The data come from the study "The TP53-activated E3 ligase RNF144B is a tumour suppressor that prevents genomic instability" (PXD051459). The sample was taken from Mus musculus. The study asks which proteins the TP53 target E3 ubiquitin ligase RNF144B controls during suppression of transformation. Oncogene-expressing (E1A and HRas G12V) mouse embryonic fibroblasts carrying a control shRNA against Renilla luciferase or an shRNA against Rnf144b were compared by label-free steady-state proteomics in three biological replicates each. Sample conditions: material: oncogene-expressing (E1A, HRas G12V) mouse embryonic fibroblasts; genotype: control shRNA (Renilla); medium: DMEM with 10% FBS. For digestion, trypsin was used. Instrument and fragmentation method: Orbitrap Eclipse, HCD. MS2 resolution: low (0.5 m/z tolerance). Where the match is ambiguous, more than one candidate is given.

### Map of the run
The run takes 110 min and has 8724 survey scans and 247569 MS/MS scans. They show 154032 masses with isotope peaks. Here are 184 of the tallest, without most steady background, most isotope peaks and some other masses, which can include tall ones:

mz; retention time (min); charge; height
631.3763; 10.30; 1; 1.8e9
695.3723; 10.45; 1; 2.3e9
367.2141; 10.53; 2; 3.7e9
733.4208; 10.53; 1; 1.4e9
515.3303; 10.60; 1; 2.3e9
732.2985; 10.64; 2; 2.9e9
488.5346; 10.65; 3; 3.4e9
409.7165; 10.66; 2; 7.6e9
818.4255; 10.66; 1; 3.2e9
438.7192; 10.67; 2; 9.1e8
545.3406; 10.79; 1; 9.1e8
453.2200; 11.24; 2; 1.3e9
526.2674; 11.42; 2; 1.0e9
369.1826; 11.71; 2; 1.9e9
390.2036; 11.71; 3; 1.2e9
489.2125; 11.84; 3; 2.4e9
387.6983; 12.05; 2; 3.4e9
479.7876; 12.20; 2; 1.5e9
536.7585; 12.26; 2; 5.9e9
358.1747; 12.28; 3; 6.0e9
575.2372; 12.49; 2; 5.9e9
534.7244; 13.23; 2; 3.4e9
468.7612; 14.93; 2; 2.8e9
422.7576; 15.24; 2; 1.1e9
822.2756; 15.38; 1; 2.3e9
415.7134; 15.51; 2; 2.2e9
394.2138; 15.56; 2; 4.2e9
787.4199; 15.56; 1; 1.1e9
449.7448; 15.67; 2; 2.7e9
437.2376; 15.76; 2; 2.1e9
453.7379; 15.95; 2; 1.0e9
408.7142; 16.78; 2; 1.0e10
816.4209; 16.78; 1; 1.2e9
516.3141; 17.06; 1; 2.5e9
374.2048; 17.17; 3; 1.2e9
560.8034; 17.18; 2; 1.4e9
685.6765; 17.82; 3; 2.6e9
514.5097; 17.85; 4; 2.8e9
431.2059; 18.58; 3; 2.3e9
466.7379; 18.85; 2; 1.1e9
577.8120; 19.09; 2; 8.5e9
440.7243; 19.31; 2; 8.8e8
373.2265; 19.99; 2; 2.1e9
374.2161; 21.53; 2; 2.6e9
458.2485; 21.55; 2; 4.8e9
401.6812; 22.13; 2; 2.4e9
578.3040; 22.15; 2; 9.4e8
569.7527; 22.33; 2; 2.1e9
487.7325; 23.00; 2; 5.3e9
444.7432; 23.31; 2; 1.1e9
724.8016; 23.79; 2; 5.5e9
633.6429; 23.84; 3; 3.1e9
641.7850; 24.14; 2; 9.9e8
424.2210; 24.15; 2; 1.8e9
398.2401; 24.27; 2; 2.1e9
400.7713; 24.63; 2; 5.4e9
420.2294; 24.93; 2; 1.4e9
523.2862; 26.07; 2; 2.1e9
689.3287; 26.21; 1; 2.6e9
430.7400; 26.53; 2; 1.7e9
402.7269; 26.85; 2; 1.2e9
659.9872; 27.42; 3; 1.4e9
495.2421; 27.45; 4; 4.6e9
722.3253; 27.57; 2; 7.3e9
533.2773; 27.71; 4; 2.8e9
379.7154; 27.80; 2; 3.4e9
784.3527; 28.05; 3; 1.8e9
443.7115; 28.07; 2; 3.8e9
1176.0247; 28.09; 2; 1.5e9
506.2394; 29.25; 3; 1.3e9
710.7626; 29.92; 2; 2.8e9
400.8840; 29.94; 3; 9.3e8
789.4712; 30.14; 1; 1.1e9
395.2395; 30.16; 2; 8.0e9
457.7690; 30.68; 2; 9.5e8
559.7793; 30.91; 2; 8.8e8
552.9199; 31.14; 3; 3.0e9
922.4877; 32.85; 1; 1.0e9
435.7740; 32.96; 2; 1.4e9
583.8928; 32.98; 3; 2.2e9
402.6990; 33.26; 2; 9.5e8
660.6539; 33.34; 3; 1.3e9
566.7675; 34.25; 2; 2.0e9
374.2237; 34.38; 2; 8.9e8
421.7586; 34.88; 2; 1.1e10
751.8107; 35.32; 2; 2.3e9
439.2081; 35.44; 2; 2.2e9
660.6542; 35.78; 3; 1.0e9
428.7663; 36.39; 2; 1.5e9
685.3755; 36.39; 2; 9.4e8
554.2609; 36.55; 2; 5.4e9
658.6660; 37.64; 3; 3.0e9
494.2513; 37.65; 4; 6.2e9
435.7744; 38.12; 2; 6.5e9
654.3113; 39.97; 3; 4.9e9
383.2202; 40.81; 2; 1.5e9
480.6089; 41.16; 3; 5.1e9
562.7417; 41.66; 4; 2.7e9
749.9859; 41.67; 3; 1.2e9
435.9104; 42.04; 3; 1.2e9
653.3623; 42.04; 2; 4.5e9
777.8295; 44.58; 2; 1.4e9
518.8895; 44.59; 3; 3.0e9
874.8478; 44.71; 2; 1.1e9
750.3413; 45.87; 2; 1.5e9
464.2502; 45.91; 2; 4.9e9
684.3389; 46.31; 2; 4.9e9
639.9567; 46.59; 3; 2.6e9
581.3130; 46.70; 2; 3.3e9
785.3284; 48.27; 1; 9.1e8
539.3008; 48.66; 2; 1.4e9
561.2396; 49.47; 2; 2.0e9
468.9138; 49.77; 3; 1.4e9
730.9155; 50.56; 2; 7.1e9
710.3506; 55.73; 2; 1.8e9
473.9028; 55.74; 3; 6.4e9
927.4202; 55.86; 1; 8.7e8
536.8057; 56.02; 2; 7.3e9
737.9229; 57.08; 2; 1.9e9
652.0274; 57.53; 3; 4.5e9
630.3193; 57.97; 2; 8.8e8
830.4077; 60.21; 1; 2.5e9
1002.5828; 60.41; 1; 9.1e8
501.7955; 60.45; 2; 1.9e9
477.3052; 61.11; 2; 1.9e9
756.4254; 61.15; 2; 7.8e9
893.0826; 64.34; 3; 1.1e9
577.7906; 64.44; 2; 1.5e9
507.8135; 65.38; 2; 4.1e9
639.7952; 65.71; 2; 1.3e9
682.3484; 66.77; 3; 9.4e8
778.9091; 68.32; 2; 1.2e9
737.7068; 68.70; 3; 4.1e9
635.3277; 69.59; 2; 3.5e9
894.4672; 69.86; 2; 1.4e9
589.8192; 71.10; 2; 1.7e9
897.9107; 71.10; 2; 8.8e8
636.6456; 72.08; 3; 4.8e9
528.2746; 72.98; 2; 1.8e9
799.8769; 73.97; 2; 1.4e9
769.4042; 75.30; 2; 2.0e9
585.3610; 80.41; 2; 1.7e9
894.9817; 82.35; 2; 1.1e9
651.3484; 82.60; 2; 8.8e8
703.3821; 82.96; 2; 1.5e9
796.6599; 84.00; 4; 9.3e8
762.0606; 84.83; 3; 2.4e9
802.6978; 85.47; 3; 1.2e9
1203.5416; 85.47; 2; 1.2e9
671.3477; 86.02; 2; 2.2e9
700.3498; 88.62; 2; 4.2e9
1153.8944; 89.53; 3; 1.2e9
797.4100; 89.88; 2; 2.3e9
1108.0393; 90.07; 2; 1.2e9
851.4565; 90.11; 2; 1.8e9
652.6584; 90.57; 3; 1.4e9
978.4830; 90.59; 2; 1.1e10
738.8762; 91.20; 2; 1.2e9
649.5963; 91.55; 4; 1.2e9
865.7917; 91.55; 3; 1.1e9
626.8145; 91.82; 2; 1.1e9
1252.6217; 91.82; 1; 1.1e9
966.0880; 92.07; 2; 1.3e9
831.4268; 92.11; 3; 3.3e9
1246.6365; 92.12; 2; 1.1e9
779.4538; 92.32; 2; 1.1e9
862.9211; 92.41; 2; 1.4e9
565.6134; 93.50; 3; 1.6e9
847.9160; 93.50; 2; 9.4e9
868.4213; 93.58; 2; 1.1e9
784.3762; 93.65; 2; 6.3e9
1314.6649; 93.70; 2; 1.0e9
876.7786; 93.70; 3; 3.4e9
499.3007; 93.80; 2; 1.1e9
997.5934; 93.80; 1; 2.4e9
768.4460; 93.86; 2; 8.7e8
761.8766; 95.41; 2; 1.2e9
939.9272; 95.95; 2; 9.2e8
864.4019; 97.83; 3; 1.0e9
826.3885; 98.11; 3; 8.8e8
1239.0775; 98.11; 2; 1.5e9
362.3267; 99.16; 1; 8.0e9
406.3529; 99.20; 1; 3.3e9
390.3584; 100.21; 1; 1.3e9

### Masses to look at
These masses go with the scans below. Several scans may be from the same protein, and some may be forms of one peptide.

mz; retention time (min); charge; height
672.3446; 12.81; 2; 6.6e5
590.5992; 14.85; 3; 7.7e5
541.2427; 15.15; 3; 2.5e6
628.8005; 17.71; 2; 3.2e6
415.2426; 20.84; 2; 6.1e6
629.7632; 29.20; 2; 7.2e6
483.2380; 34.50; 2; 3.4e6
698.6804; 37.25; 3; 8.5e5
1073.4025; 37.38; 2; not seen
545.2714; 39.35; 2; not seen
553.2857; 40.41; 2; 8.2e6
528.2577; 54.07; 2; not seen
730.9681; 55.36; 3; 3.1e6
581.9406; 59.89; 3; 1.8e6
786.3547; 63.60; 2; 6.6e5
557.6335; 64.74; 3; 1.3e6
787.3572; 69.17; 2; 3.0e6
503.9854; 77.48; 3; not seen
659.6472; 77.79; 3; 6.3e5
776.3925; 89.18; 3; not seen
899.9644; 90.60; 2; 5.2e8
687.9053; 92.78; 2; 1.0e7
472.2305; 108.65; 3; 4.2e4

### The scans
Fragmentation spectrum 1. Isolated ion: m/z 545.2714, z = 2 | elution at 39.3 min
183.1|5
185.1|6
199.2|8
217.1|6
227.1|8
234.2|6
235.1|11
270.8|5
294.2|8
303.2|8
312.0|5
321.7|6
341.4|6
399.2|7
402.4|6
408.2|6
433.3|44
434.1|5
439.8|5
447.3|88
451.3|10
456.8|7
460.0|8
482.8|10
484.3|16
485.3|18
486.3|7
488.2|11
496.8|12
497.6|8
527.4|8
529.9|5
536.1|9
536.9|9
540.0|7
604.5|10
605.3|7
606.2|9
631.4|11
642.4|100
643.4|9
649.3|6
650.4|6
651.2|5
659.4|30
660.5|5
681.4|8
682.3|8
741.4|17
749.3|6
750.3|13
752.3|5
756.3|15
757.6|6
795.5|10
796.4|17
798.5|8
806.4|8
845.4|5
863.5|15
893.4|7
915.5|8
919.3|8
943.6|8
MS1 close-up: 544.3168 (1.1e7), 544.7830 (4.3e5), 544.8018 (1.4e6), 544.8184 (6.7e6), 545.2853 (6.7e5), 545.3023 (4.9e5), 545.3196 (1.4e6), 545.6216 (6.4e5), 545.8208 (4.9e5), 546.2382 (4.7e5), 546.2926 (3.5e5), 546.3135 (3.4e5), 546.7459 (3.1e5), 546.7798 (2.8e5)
Best hit: unassigned

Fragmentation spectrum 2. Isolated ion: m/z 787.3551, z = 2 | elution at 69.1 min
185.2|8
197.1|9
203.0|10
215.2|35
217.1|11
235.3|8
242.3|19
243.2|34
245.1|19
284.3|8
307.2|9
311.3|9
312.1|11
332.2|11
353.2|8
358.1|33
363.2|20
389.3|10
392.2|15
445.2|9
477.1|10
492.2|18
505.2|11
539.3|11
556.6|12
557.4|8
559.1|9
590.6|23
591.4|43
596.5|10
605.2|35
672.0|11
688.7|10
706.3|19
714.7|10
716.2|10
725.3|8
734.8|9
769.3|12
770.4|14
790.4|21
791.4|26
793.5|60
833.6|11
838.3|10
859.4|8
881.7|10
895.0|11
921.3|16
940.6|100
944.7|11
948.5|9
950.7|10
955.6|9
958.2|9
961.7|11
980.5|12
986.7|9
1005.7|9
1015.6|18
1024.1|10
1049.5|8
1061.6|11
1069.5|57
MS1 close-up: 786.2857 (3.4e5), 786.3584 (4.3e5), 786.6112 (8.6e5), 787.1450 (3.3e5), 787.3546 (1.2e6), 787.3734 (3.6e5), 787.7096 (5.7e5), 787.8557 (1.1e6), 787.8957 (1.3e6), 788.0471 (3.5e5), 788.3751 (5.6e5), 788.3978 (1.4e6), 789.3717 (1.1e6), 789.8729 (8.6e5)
Best hit: LEDFEFSDVETSR - firm, 99%
What each peak is: 215.2: a2+ | 243.2: b2+ | 358.1: b3+ | 363.2: y3+ | 492.2: y4+ | 505.2: b4+ | 591.4: y5+ | 706.3: y6+ | 793.5: y7+ | 940.6: y8+ | 1069.5: y9+

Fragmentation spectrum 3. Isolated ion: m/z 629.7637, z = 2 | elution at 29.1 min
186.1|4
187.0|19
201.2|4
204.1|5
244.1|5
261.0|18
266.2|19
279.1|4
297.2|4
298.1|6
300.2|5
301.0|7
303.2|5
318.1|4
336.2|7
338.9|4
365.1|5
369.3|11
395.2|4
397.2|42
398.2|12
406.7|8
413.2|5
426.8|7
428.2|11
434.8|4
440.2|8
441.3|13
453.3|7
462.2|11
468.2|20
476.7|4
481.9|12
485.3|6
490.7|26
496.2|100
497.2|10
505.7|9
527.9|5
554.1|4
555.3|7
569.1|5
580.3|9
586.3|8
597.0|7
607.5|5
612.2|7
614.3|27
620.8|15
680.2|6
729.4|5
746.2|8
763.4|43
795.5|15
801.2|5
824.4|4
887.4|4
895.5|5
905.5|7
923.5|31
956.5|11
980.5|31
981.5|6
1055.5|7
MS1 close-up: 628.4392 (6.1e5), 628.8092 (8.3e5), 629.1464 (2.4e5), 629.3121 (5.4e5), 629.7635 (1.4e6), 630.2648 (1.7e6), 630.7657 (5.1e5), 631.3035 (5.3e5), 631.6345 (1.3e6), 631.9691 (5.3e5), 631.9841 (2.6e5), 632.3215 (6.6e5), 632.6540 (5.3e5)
Best hit: AGHMVPSDQGEM - firm, 99%
What each peak is: 261.0: y2-H2O+ | 266.2: b3+ | 279.1: y2+ | 318.1: y3-H2O+ | 336.2: y3+ | 369.3: a4+ | 397.2: b4+ | 398.2: b4+ isotope | 468.2: a5+ | 490.7: b10++ | 496.2: b5+ | 497.2: b5+ isotope | 620.8: prec-H2O++ | 746.2: y7-NH3+ | 763.4: y7+ | 795.5: b8+ | 895.5: a9+ | 905.5: b9-H2O+ | 923.5: b9+ | 980.5: b10+ | 981.5: b10+ isotope

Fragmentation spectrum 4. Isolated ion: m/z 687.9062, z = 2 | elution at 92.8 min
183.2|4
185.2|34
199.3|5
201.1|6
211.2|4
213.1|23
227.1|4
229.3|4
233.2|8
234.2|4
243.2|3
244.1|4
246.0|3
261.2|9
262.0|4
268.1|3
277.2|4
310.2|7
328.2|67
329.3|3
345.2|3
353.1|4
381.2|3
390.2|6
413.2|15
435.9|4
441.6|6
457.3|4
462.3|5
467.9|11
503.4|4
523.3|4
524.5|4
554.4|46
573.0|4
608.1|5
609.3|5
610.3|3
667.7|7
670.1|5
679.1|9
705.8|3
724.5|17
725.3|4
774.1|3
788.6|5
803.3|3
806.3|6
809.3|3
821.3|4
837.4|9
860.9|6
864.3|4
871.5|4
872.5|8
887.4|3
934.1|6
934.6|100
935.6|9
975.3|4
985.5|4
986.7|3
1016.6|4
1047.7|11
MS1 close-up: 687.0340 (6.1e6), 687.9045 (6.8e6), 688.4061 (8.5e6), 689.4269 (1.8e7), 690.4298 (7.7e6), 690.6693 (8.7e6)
Best hit: LVDLPLGLPFYK - firm, 99%
What each peak is: 185.2: a2+ | 213.1: b2+ | 328.2: b3+ | 413.2: a4+ | 457.3: y3+ | 467.9: y8++ | 554.4: y4+ | 679.1: prec-H2O++ | 724.5: y6+ | 725.3: y6+ isotope | 837.4: y7+ | 934.6: y8+ | 935.6: y8+ isotope | 1047.7: y9+

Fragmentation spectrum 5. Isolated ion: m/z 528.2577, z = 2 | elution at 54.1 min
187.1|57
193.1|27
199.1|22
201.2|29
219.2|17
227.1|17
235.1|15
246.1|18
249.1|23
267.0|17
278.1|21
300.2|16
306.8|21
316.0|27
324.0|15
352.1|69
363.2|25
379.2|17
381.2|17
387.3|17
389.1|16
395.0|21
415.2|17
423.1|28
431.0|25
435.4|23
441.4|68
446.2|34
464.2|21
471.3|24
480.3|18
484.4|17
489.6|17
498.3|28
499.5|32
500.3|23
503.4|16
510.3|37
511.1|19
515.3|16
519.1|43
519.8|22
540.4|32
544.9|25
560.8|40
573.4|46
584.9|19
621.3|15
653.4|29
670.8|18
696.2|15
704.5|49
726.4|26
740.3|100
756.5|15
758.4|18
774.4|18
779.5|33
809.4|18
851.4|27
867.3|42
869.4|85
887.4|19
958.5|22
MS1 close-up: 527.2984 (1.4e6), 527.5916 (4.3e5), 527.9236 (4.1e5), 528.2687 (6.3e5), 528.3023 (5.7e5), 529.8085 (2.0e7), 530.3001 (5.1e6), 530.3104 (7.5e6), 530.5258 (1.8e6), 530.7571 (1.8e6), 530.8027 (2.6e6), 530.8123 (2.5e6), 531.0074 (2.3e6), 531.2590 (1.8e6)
Best hit: DAESLVYMK - firm, 99%
What each peak is: 187.1: b2+ | 278.1: y2+ | 316.0: b3+ | 423.1: y3-H2O+ | 435.4: y7++ | 441.4: y3+ | 498.3: b5-H2O+ | 519.1: prec-H2O++ | 540.4: y4+ | 653.4: y5+ | 740.3: y6+ | 851.4: y7-H2O+ | 869.4: y7+

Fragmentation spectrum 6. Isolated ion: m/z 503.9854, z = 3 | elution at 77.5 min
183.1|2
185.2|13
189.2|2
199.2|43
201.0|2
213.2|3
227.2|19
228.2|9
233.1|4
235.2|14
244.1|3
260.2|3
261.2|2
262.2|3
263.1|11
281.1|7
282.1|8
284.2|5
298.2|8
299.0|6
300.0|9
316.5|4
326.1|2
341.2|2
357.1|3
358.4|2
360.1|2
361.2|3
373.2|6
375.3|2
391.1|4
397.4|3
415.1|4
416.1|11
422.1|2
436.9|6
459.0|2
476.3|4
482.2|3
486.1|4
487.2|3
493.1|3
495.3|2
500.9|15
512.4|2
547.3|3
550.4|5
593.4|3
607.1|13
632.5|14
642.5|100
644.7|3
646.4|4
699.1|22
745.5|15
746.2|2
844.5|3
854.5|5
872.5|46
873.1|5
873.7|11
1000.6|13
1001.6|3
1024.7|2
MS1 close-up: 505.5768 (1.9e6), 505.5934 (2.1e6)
Best hit: LLALVKPEVWTLK - firm, 99%
What each peak is: 199.2: a2+ | 227.2: b2+ | 260.2: y2+ | 298.2: b3+ | 361.2: y3+ | 436.9: y7++ | 500.9: y8++ | 547.3: y4+ | 550.4: y9++ | 607.1: y10++ | 642.5: y11++ | 646.4: y5+ | 699.1: y12++ | 872.5: y7+ | 1000.6: y8+ | 1001.6: y8+ isotope

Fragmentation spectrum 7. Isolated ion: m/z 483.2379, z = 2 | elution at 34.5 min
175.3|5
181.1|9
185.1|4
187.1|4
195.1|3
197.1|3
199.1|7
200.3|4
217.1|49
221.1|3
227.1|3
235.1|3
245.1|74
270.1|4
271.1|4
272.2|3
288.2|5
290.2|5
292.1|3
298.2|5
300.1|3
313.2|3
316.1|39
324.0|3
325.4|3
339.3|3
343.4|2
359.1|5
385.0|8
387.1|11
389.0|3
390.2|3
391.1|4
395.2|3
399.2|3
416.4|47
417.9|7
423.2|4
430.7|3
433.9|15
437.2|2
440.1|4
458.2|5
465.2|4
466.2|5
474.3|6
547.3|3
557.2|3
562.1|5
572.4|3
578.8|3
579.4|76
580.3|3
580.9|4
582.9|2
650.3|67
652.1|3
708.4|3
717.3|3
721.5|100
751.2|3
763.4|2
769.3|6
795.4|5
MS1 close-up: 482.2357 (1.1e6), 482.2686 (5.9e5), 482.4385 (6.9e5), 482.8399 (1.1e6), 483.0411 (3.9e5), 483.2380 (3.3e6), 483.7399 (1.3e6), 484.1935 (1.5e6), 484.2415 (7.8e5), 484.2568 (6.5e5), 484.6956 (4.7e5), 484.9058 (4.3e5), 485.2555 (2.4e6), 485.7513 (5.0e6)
Best hit: DEAAYGALR - firm, 99%
What each peak is: 217.1: a2+ | 227.1: b2-H2O+ | 245.1: b2+ | 298.2: b3-H2O+ | 316.1: b3+ | 387.1: b4+ | 399.2: y4-NH3+ | 416.4: y4+ | 579.4: y5+ | 580.3: y5+ isotope | 650.3: y6+ | 721.5: y7+

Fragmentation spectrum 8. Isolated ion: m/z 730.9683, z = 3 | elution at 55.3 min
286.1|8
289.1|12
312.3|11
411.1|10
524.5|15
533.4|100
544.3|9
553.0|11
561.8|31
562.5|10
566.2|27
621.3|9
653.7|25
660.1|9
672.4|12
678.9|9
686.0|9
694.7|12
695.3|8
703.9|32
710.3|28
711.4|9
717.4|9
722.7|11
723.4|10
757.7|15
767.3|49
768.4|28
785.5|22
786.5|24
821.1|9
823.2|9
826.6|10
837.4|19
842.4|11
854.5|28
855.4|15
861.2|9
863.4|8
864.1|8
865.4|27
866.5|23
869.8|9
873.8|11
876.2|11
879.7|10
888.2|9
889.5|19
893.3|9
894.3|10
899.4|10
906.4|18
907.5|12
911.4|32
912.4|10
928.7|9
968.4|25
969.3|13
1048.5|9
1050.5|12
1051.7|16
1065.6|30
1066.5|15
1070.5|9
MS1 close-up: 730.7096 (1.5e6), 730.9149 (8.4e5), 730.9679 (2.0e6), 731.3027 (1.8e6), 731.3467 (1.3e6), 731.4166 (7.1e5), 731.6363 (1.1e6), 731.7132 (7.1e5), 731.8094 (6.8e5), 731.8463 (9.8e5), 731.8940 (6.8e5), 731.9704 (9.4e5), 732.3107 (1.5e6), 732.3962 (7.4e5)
Best hit: NMGGPYGGGN(+0.98)YGPGGSGGSGGYGGR - speculative, 20%; else N(+0.98)MGGPYGGGNYGPGGSGGSGGYGGR - speculative, 20%
Positional isomers that this scan does not fully resolve.
What each peak is, assuming the first: 286.1: b3-NH3+ | 289.1: y3+ | 533.4: y13++ | 561.8: y14++ | 566.2: y6+ | 703.9: b16-H2O++ | 710.3: y8+ | 711.4: y8+ isotope | 767.3: y9+ | 768.4: y9+ isotope | 786.5: y19++ | 854.5: y10+ | 855.4: y10+ isotope | 888.2: b10-H2O+ | 906.4: b10+ | 907.5: b10+ isotope | 911.4: y11+ | 912.4: y11+ isotope | 968.4: y12+ | 969.3: y12+ isotope | 1065.6: y13+ | 1066.5: y13+ isotope

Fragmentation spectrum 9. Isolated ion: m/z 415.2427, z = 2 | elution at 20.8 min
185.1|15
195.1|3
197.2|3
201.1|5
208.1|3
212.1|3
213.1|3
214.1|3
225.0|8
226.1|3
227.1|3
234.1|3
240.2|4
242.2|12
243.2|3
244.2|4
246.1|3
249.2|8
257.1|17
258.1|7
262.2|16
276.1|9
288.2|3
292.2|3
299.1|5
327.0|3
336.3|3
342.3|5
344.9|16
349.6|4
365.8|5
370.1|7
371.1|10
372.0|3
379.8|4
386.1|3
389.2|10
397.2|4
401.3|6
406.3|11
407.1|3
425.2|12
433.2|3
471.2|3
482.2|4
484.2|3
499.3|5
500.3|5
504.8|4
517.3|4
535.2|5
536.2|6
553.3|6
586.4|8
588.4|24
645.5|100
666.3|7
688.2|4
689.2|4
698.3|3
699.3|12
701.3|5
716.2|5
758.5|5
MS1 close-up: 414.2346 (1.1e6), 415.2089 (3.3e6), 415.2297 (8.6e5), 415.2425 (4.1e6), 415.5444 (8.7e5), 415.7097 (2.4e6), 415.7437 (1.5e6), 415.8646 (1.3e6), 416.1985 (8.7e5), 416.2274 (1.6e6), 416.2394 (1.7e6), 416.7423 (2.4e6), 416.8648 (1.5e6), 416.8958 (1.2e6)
Best hit: ALGAQIEK - good, 95%
What each peak is: 185.1: b2+ | 242.2: b3+ | 276.1: y2+ | 389.2: y3+ | 406.3: prec-H2O++ | 499.3: y4-H2O+ | 517.3: y4+ | 588.4: y5+ | 645.5: y6+ | 758.5: y7+

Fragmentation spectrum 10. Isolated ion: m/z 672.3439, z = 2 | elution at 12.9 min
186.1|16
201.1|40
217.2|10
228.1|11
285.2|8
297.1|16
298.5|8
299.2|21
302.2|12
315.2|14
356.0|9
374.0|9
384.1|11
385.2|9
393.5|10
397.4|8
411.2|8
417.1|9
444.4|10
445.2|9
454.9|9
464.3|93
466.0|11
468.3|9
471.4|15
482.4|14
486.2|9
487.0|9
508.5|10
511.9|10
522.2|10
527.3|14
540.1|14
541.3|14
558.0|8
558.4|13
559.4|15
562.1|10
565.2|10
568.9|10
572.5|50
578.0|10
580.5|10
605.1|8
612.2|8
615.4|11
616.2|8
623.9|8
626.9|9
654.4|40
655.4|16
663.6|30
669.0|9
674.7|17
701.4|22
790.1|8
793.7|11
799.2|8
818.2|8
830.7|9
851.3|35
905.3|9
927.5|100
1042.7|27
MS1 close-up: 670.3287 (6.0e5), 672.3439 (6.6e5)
Best hit: TVTDPEETPARK - firm, 99%
What each peak is: 201.1: b2+ | 285.2: y2-H2O+ or b3-NH3+ | 302.2: b3+ | 417.1: b4+ | 464.3: y8++ | 471.4: y4+ | 572.5: y5+ or y10++ | 663.6: prec-H2O++ | 701.4: y6+ | 927.5: y8+ | 1042.7: y9+

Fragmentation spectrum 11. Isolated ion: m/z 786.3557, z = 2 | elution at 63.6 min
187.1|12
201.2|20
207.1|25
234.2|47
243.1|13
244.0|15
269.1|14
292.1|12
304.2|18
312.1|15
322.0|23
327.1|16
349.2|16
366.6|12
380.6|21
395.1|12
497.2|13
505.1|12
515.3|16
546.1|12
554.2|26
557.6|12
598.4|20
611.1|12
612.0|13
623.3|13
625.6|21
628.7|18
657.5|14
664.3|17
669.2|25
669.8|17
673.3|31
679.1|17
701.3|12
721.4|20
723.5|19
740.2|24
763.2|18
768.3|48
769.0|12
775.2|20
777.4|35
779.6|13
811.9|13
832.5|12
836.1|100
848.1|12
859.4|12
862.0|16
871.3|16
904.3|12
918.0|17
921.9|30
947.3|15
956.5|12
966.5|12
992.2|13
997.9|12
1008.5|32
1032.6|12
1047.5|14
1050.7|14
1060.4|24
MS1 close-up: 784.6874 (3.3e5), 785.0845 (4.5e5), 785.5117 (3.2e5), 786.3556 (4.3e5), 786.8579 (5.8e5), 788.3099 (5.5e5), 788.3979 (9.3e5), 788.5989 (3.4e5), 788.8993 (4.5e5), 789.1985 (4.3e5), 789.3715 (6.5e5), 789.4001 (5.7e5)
Best hit: SFSLEHMDIYDSK - firm, 99%
What each peak is: 207.1: a2+ | 234.2: y2+ | 304.2: b3-H2O+ | 322.0: b3+ | 349.2: y3+ | 546.1: b5-H2O+ | 701.3: b6+ | 740.2: y6+ | 777.4: prec-H2O++ | 832.5: b7+ | 871.3: y7+ | 947.3: b8+ | 1008.5: y8+ | 1060.4: b9+

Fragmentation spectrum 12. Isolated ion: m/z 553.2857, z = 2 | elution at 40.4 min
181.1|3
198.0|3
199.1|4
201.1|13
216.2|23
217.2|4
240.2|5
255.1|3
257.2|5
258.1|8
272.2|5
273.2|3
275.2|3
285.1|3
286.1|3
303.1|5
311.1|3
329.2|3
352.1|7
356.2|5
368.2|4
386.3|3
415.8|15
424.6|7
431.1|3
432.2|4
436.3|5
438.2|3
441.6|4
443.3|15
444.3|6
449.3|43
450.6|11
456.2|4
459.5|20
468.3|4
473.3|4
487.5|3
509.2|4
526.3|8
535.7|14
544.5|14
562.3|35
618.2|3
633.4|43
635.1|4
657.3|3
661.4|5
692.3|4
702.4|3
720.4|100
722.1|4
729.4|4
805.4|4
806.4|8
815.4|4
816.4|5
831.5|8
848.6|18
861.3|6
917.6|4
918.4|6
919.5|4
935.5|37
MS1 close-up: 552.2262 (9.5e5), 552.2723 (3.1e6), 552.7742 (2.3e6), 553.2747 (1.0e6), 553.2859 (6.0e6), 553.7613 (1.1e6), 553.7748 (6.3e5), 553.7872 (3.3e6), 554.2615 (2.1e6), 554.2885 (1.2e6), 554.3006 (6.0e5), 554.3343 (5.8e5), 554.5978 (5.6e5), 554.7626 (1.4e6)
Best hit: SVAAGSSRN(+0.98)QK - fair, 70%; else SVAAGSSR(+0.98)NQK - speculative, 20%
Positional isomers that this scan does not fully resolve.
What each peak is, assuming the first: 240.2: b3-H2O+ | 257.2: y2-H2O+ | 275.2: y2+ | 311.1: b4-H2O+ | 329.2: b4+ | 368.2: b5-H2O+ | 386.3: b5+ | 415.8: y8-H2O++ | 473.3: b6+ | 544.5: prec-H2O++ | 633.4: y5+ | 702.4: y6-H2O+ | 720.4: y6+ | 848.6: y8+

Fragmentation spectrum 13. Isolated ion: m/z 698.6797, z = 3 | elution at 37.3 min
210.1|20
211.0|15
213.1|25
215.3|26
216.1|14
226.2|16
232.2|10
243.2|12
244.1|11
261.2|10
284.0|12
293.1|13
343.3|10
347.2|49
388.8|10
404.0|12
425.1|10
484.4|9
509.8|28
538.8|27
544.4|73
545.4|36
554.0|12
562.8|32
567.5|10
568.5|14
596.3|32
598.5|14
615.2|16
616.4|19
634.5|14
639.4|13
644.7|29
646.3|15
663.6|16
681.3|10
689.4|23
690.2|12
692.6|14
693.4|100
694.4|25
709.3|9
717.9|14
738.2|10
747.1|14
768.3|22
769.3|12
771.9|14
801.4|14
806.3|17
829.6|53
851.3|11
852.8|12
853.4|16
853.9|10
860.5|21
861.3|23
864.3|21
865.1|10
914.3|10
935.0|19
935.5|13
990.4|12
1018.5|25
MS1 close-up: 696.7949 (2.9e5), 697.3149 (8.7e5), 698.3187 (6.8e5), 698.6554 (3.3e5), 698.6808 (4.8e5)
Best hit: PKPEPDAEPDPDLPGGGLHR - good, 90%
What each peak is: 213.1: y3++ | 226.2: b2+ | 347.2: y7++ | 425.1: y3+ | 509.8: y10++ | 538.8: b10++ | 567.5: y11++ | 596.3: y6+ | 644.7: b12++ | 693.4: y7+ | 694.4: y7+ isotope | 864.3: b8+ | 935.0: y18++ | 1018.5: y10+

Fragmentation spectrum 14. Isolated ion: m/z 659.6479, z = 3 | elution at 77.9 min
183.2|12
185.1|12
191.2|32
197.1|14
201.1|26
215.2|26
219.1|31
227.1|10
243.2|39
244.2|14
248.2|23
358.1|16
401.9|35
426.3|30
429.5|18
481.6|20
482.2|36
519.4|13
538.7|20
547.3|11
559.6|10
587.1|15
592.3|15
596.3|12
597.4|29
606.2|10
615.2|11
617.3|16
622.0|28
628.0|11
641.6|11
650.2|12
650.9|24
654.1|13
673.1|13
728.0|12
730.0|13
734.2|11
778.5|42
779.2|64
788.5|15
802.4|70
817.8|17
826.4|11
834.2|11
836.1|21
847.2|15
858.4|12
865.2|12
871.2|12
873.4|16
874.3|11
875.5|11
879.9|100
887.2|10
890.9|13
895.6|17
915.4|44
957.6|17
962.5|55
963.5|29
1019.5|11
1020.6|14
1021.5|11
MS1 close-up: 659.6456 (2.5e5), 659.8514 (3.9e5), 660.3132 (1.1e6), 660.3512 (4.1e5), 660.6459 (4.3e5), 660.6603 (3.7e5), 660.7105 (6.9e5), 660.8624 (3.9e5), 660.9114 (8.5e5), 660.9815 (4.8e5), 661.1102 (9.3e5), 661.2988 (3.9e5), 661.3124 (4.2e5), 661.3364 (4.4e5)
Best hit: TVMDEGPQVFAPLSDENK - good, 90%
What each peak is: 183.2: b2-H2O+ | 201.1: b2+ | 243.2: y2-H2O+ | 401.9: y7++ | 592.3: y5+ | 615.2: b6-H2O+ or y11-H2O++ | 673.1: y12++ | 728.0: b14-H2O++ | 802.4: y7+ | 858.4: b8+ | 873.4: y8+ | 874.3: y8+ isotope | 957.6: b9+ | 1020.6: y9+ | 1021.5: y9+ isotope

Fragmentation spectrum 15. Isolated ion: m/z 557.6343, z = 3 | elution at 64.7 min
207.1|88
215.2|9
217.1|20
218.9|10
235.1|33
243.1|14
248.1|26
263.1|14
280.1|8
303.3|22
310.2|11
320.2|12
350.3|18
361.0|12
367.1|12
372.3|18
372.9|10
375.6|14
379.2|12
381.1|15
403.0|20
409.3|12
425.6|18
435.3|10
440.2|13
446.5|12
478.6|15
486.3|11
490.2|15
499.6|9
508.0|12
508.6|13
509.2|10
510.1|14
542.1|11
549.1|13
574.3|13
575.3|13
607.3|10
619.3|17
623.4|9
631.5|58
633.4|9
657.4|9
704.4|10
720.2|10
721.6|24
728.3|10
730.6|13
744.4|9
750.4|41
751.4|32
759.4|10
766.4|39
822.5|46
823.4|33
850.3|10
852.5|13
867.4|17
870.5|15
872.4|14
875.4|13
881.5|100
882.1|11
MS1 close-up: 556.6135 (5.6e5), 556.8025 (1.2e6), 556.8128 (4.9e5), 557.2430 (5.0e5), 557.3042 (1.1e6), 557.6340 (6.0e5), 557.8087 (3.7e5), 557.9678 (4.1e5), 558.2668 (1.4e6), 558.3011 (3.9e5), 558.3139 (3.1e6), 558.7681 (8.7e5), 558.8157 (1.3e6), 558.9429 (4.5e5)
Best hit: N(+0.98)GVHVNQVTNVFITK - good, 95%
What each peak is: 248.1: y2+ | 409.3: b4+ | 607.3: y5+ | 721.6: y6+ | 750.4: b7+ or y13++ | 822.5: y7+

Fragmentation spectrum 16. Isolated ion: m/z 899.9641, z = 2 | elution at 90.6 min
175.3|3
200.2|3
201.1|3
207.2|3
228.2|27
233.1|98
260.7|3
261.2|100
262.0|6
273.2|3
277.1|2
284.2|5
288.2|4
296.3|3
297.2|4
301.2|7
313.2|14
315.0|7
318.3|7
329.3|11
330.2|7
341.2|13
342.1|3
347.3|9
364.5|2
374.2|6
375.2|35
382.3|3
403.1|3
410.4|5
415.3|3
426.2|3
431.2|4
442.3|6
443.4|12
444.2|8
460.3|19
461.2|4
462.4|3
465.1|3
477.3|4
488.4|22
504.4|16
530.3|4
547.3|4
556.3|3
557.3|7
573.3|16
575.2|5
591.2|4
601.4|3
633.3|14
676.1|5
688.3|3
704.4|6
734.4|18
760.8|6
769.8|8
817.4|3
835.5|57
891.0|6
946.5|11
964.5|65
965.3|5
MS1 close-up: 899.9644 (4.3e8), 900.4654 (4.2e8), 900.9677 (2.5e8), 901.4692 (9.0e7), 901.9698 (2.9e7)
Best hit: LFIGGLSFETTEESLR - firm, 99%
What each peak is: 233.1: a2+ | 261.2: b2+ | 288.2: y2+ | 374.2: b3+ | 375.2: y3+ | 460.3: a5+ | 488.4: b5+ | 504.4: y4+ | 573.3: a6+ | 601.4: b6+ | 633.3: y5+ | 688.3: b7+ | 734.4: y6+ | 769.8: y14++ | 835.5: b8+ or y7+ | 891.0: prec-H2O++ | 946.5: b9-H2O+ | 964.5: y8+ or b9+

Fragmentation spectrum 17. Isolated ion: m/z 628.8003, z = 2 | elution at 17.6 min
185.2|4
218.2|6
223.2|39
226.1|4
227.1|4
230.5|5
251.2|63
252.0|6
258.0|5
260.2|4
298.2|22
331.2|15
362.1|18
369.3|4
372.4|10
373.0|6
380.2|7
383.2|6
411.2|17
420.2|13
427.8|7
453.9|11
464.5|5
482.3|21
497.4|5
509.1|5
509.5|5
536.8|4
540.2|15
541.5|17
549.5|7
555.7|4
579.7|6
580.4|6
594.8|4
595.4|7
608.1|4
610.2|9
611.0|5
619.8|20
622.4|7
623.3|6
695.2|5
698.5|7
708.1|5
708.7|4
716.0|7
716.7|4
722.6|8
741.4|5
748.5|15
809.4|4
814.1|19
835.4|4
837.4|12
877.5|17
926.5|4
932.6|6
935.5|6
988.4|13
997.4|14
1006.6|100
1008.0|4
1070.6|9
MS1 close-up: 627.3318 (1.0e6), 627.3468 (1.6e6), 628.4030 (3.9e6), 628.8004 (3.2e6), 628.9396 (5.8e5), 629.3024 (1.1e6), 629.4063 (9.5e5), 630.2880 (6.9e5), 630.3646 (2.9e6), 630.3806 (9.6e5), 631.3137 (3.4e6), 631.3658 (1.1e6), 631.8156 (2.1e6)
Best hit: HLEEAQEC(+57.02)LK - firm, 99%
What each peak is: 223.2: a2+ | 251.2: b2+ | 260.2: y2+ | 362.1: b3-H2O+ | 380.2: b3+ | 420.2: y3+ | 549.5: y4+ | 580.4: b5+ | 619.8: prec-H2O++ | 748.5: y6+ | 809.4: a7+ | 837.4: b7+ | 877.5: y7+ | 988.4: y8-H2O+ | 997.4: b8+ | 1006.6: y8+

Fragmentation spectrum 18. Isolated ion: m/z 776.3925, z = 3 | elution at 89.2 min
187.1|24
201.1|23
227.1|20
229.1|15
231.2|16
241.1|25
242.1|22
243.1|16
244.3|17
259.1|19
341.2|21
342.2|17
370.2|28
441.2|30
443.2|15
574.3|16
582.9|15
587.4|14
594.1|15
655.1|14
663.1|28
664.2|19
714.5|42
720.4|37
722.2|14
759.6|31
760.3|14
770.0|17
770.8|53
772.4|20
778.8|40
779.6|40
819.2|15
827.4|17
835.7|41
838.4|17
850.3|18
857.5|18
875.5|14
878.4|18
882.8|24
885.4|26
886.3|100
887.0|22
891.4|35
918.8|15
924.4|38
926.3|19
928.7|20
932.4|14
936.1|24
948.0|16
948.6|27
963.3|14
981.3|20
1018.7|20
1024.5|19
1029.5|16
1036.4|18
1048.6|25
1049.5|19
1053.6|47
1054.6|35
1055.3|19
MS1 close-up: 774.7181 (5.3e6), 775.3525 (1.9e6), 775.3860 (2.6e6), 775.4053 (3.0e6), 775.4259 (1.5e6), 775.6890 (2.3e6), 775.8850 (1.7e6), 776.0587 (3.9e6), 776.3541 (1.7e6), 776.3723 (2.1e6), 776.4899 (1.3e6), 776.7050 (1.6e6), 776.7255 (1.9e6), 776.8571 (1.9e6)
Best hit: unassigned

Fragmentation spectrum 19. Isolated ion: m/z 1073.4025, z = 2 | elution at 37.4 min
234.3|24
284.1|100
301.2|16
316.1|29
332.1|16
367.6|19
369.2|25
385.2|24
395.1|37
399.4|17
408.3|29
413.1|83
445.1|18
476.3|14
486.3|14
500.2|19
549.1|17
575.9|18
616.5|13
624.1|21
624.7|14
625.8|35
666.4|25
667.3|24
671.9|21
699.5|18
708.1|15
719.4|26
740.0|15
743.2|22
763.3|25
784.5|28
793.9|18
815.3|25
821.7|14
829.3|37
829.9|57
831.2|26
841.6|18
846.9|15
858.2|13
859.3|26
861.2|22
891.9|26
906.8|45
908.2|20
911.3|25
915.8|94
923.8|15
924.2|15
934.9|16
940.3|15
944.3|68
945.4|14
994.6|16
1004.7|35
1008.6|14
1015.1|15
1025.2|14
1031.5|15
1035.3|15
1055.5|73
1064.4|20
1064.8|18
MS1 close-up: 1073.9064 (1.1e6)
Best hit: EADPADESGGSWC(+57.02)C(+57.02)SSTDSK - good, 90%
What each peak is: 316.1: b3+ | 332.1: y3-NH3+ | 385.2: a4+ | 395.1: b4-H2O+ | 413.1: b4+ | 624.1: y6+ | 666.4: y12++ | 815.3: b8+ | 911.3: b10-H2O+ | 915.8: y17++ | 944.3: y8+ | 945.4: y8+ isotope | 1064.4: prec-H2O++

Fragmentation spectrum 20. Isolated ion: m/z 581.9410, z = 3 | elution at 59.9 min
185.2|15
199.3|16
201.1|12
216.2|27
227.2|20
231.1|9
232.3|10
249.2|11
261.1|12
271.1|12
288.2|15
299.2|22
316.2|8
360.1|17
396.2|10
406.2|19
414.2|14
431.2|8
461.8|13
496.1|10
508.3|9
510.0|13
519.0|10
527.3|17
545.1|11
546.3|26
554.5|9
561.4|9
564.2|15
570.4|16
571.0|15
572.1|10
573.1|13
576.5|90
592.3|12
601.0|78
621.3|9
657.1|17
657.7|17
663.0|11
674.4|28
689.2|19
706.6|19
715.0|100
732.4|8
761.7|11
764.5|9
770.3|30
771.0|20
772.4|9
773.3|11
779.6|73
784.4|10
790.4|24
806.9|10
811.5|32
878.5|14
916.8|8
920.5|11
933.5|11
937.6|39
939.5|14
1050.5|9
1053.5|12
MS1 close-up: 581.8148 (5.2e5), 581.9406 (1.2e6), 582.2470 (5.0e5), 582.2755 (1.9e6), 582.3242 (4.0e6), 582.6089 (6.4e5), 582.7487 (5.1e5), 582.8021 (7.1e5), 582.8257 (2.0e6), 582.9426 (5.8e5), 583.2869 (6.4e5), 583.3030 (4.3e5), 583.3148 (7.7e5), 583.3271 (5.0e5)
Best hit: WEDIFNQHEEQLR - firm, 99%
What each peak is: 271.1: y2-NH3+ or y6+++ | 288.2: y2+ | 316.2: b2+ | 406.2: y6++ | 431.2: b3+ | 545.1: y4+ | 601.0: y9++ | 657.7: y10++ | 674.4: y5+ | 715.0: y11++ | 770.3: y12-H2O++ | 779.6: y12++ | 811.5: y6+ | 933.5: b7+ | 939.5: y7+ | 1053.5: y8+

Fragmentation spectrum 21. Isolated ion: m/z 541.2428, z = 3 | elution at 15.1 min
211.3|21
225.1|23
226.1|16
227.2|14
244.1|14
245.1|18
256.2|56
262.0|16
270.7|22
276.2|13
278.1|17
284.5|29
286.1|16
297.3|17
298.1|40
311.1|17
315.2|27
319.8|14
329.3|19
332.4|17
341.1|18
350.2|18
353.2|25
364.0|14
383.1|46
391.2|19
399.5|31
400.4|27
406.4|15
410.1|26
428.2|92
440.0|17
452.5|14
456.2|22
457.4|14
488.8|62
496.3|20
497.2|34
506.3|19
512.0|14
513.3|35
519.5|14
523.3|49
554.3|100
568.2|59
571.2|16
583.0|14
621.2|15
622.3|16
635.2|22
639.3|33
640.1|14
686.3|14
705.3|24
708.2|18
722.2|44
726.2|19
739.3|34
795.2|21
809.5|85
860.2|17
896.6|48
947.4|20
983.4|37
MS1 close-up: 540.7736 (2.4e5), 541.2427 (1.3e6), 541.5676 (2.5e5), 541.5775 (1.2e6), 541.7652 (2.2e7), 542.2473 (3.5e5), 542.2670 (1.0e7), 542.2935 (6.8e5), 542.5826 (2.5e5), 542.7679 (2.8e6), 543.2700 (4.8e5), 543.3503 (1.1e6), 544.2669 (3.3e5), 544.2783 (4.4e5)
Best hit: SHSQGAASSSSEDLMK - firm, 99%
What each peak is: 225.1: b2+ | 278.1: y2+ | 364.0: b8++ | 391.2: y3+ | 497.2: b5+ | 506.3: y4+ | 568.2: b6+ | 622.3: b7-NH3+ | 635.2: y5+ | 639.3: b7+ | 705.3: y6-NH3+ | 722.2: y6+ | 726.2: b8+ | 809.5: y7+ | 896.6: y8+ | 983.4: y9+

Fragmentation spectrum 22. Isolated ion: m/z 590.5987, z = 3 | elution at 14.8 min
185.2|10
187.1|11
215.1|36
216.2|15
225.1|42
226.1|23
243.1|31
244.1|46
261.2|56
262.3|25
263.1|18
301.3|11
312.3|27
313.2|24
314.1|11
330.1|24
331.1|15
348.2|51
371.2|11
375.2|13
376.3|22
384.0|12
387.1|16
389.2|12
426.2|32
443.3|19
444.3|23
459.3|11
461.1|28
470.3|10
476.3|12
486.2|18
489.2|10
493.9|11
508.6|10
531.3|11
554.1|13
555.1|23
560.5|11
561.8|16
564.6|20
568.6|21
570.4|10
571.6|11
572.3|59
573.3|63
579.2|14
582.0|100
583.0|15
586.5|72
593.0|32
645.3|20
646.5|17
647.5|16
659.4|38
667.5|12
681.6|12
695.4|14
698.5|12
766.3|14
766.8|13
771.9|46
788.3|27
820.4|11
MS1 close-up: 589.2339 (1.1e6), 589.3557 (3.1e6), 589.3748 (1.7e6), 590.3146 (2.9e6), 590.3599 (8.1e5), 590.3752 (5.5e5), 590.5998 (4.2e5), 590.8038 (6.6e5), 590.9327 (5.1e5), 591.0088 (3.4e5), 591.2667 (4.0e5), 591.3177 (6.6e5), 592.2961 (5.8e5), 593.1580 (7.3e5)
Best hit: IVDHTEASEEGDNEPK - firm, 99%
What each peak is: 185.2: a2+ | 244.1: y2+ | 348.2: b6++ | 459.3: y8++ | 659.4: y6+ | 695.4: b6+ | 766.3: b7+ | 788.3: y7+

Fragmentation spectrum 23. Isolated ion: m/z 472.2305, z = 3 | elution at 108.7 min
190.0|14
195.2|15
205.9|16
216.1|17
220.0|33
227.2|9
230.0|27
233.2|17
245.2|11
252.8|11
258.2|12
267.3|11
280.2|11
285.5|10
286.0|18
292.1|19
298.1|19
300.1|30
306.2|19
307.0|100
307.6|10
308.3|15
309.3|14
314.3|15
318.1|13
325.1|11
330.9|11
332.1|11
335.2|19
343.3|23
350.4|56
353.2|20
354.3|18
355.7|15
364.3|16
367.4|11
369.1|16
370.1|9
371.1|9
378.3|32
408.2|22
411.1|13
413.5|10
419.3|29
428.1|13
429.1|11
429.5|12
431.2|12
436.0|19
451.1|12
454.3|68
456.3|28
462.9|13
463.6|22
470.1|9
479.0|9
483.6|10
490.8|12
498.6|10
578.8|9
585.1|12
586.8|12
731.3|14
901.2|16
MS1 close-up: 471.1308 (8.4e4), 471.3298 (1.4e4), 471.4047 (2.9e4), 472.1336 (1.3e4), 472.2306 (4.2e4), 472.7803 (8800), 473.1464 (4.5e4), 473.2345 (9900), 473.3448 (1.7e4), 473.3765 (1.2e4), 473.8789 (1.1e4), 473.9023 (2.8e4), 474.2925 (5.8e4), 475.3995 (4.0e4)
Best hit: no confident match

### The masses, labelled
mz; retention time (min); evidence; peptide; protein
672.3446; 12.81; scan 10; TVTDPEETPARK; Sde2
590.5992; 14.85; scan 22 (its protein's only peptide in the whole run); IVDHTEASEEGDNEPK; Shroom4 (rests on one peptide)
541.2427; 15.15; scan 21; SHSQGAASSSSEDLMK; Gga1
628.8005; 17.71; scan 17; HLEEAQEC(+57.02)LK; Zw10
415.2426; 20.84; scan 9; ALGAQIEK; Sde2
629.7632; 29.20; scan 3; AGHMVPSDQGEM; Scpep1
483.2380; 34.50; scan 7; DEAAYGALR; Psme2
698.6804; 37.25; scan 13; PKPEPDAEPDPDLPGGGLHR; Znf593
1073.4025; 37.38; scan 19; EADPADESGGSWC(+57.02)C(+57.02)SSTDSK; Riok2
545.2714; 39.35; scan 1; not assigned; -
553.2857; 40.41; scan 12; SVAAGSSRN(+0.98)QK (site uncertain); Trip12
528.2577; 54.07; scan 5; DAESLVYMK; Ndufaf7
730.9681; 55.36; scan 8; NMGGPYGGGN(+0.98)YGPGGSGGSGGYGGR (only a guess); Hnrnpa2b1, if the peptide is right
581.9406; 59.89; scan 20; WEDIFNQHEEQLR; Nrk
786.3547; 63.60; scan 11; SFSLEHMDIYDSK; Enpp5
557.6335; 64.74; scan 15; N(+0.98)GVHVNQVTNVFITK; Enpp5
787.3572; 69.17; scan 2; LEDFEFSDVETSR; Nrk
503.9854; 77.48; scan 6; LLALVKPEVWTLK; Psme2
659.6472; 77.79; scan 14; TVMDEGPQVFAPLSDENK; Zw10
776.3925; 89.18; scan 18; not assigned; -
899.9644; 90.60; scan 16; LFIGGLSFETTEESLR; Hnrnpa2b1
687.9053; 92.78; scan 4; LVDLPLGLPFYK; Trip12
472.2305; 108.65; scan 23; not assigned; -

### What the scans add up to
- Scans 2 and 20: 2 peptides of Nik-related protein kinase (Nrk, Q9R0G8). These scans cover residues 703-715 and 722-734 of its 1455 residues.
- Scans 4 and 12: 2 peptides of E3 ubiquitin-protein ligase TRIP12 (Trip12, G5E870). These scans cover residues 138-148 and 1746-1757 of its 2025 residues.
- Scans 6 and 7: 2 peptides of Proteasome activator complex subunit 2 (Psme2, P97372). These scans cover residues 103-115 and 195-203 of its 239 residues.
- Scans 9 and 10: 2 peptides of Splicing regulator SDE2 (Sde2, Q8K1J5). These scans cover residues 87-94 and 317-328 of its 448 residues.
- Scans 11 and 15: 2 peptides of Ectonucleotide pyrophosphatase/phosphodiesterase family member 5 (Enpp5, Q9EQG7). These scans cover residues 57-71 and 103-115 of its 477 residues.
- Scans 14 and 17: 2 peptides of Centromere/kinetochore protein zw10 homolog (Zw10, O54692). These scans cover residues 137-146 and 688-705 of its 779 residues.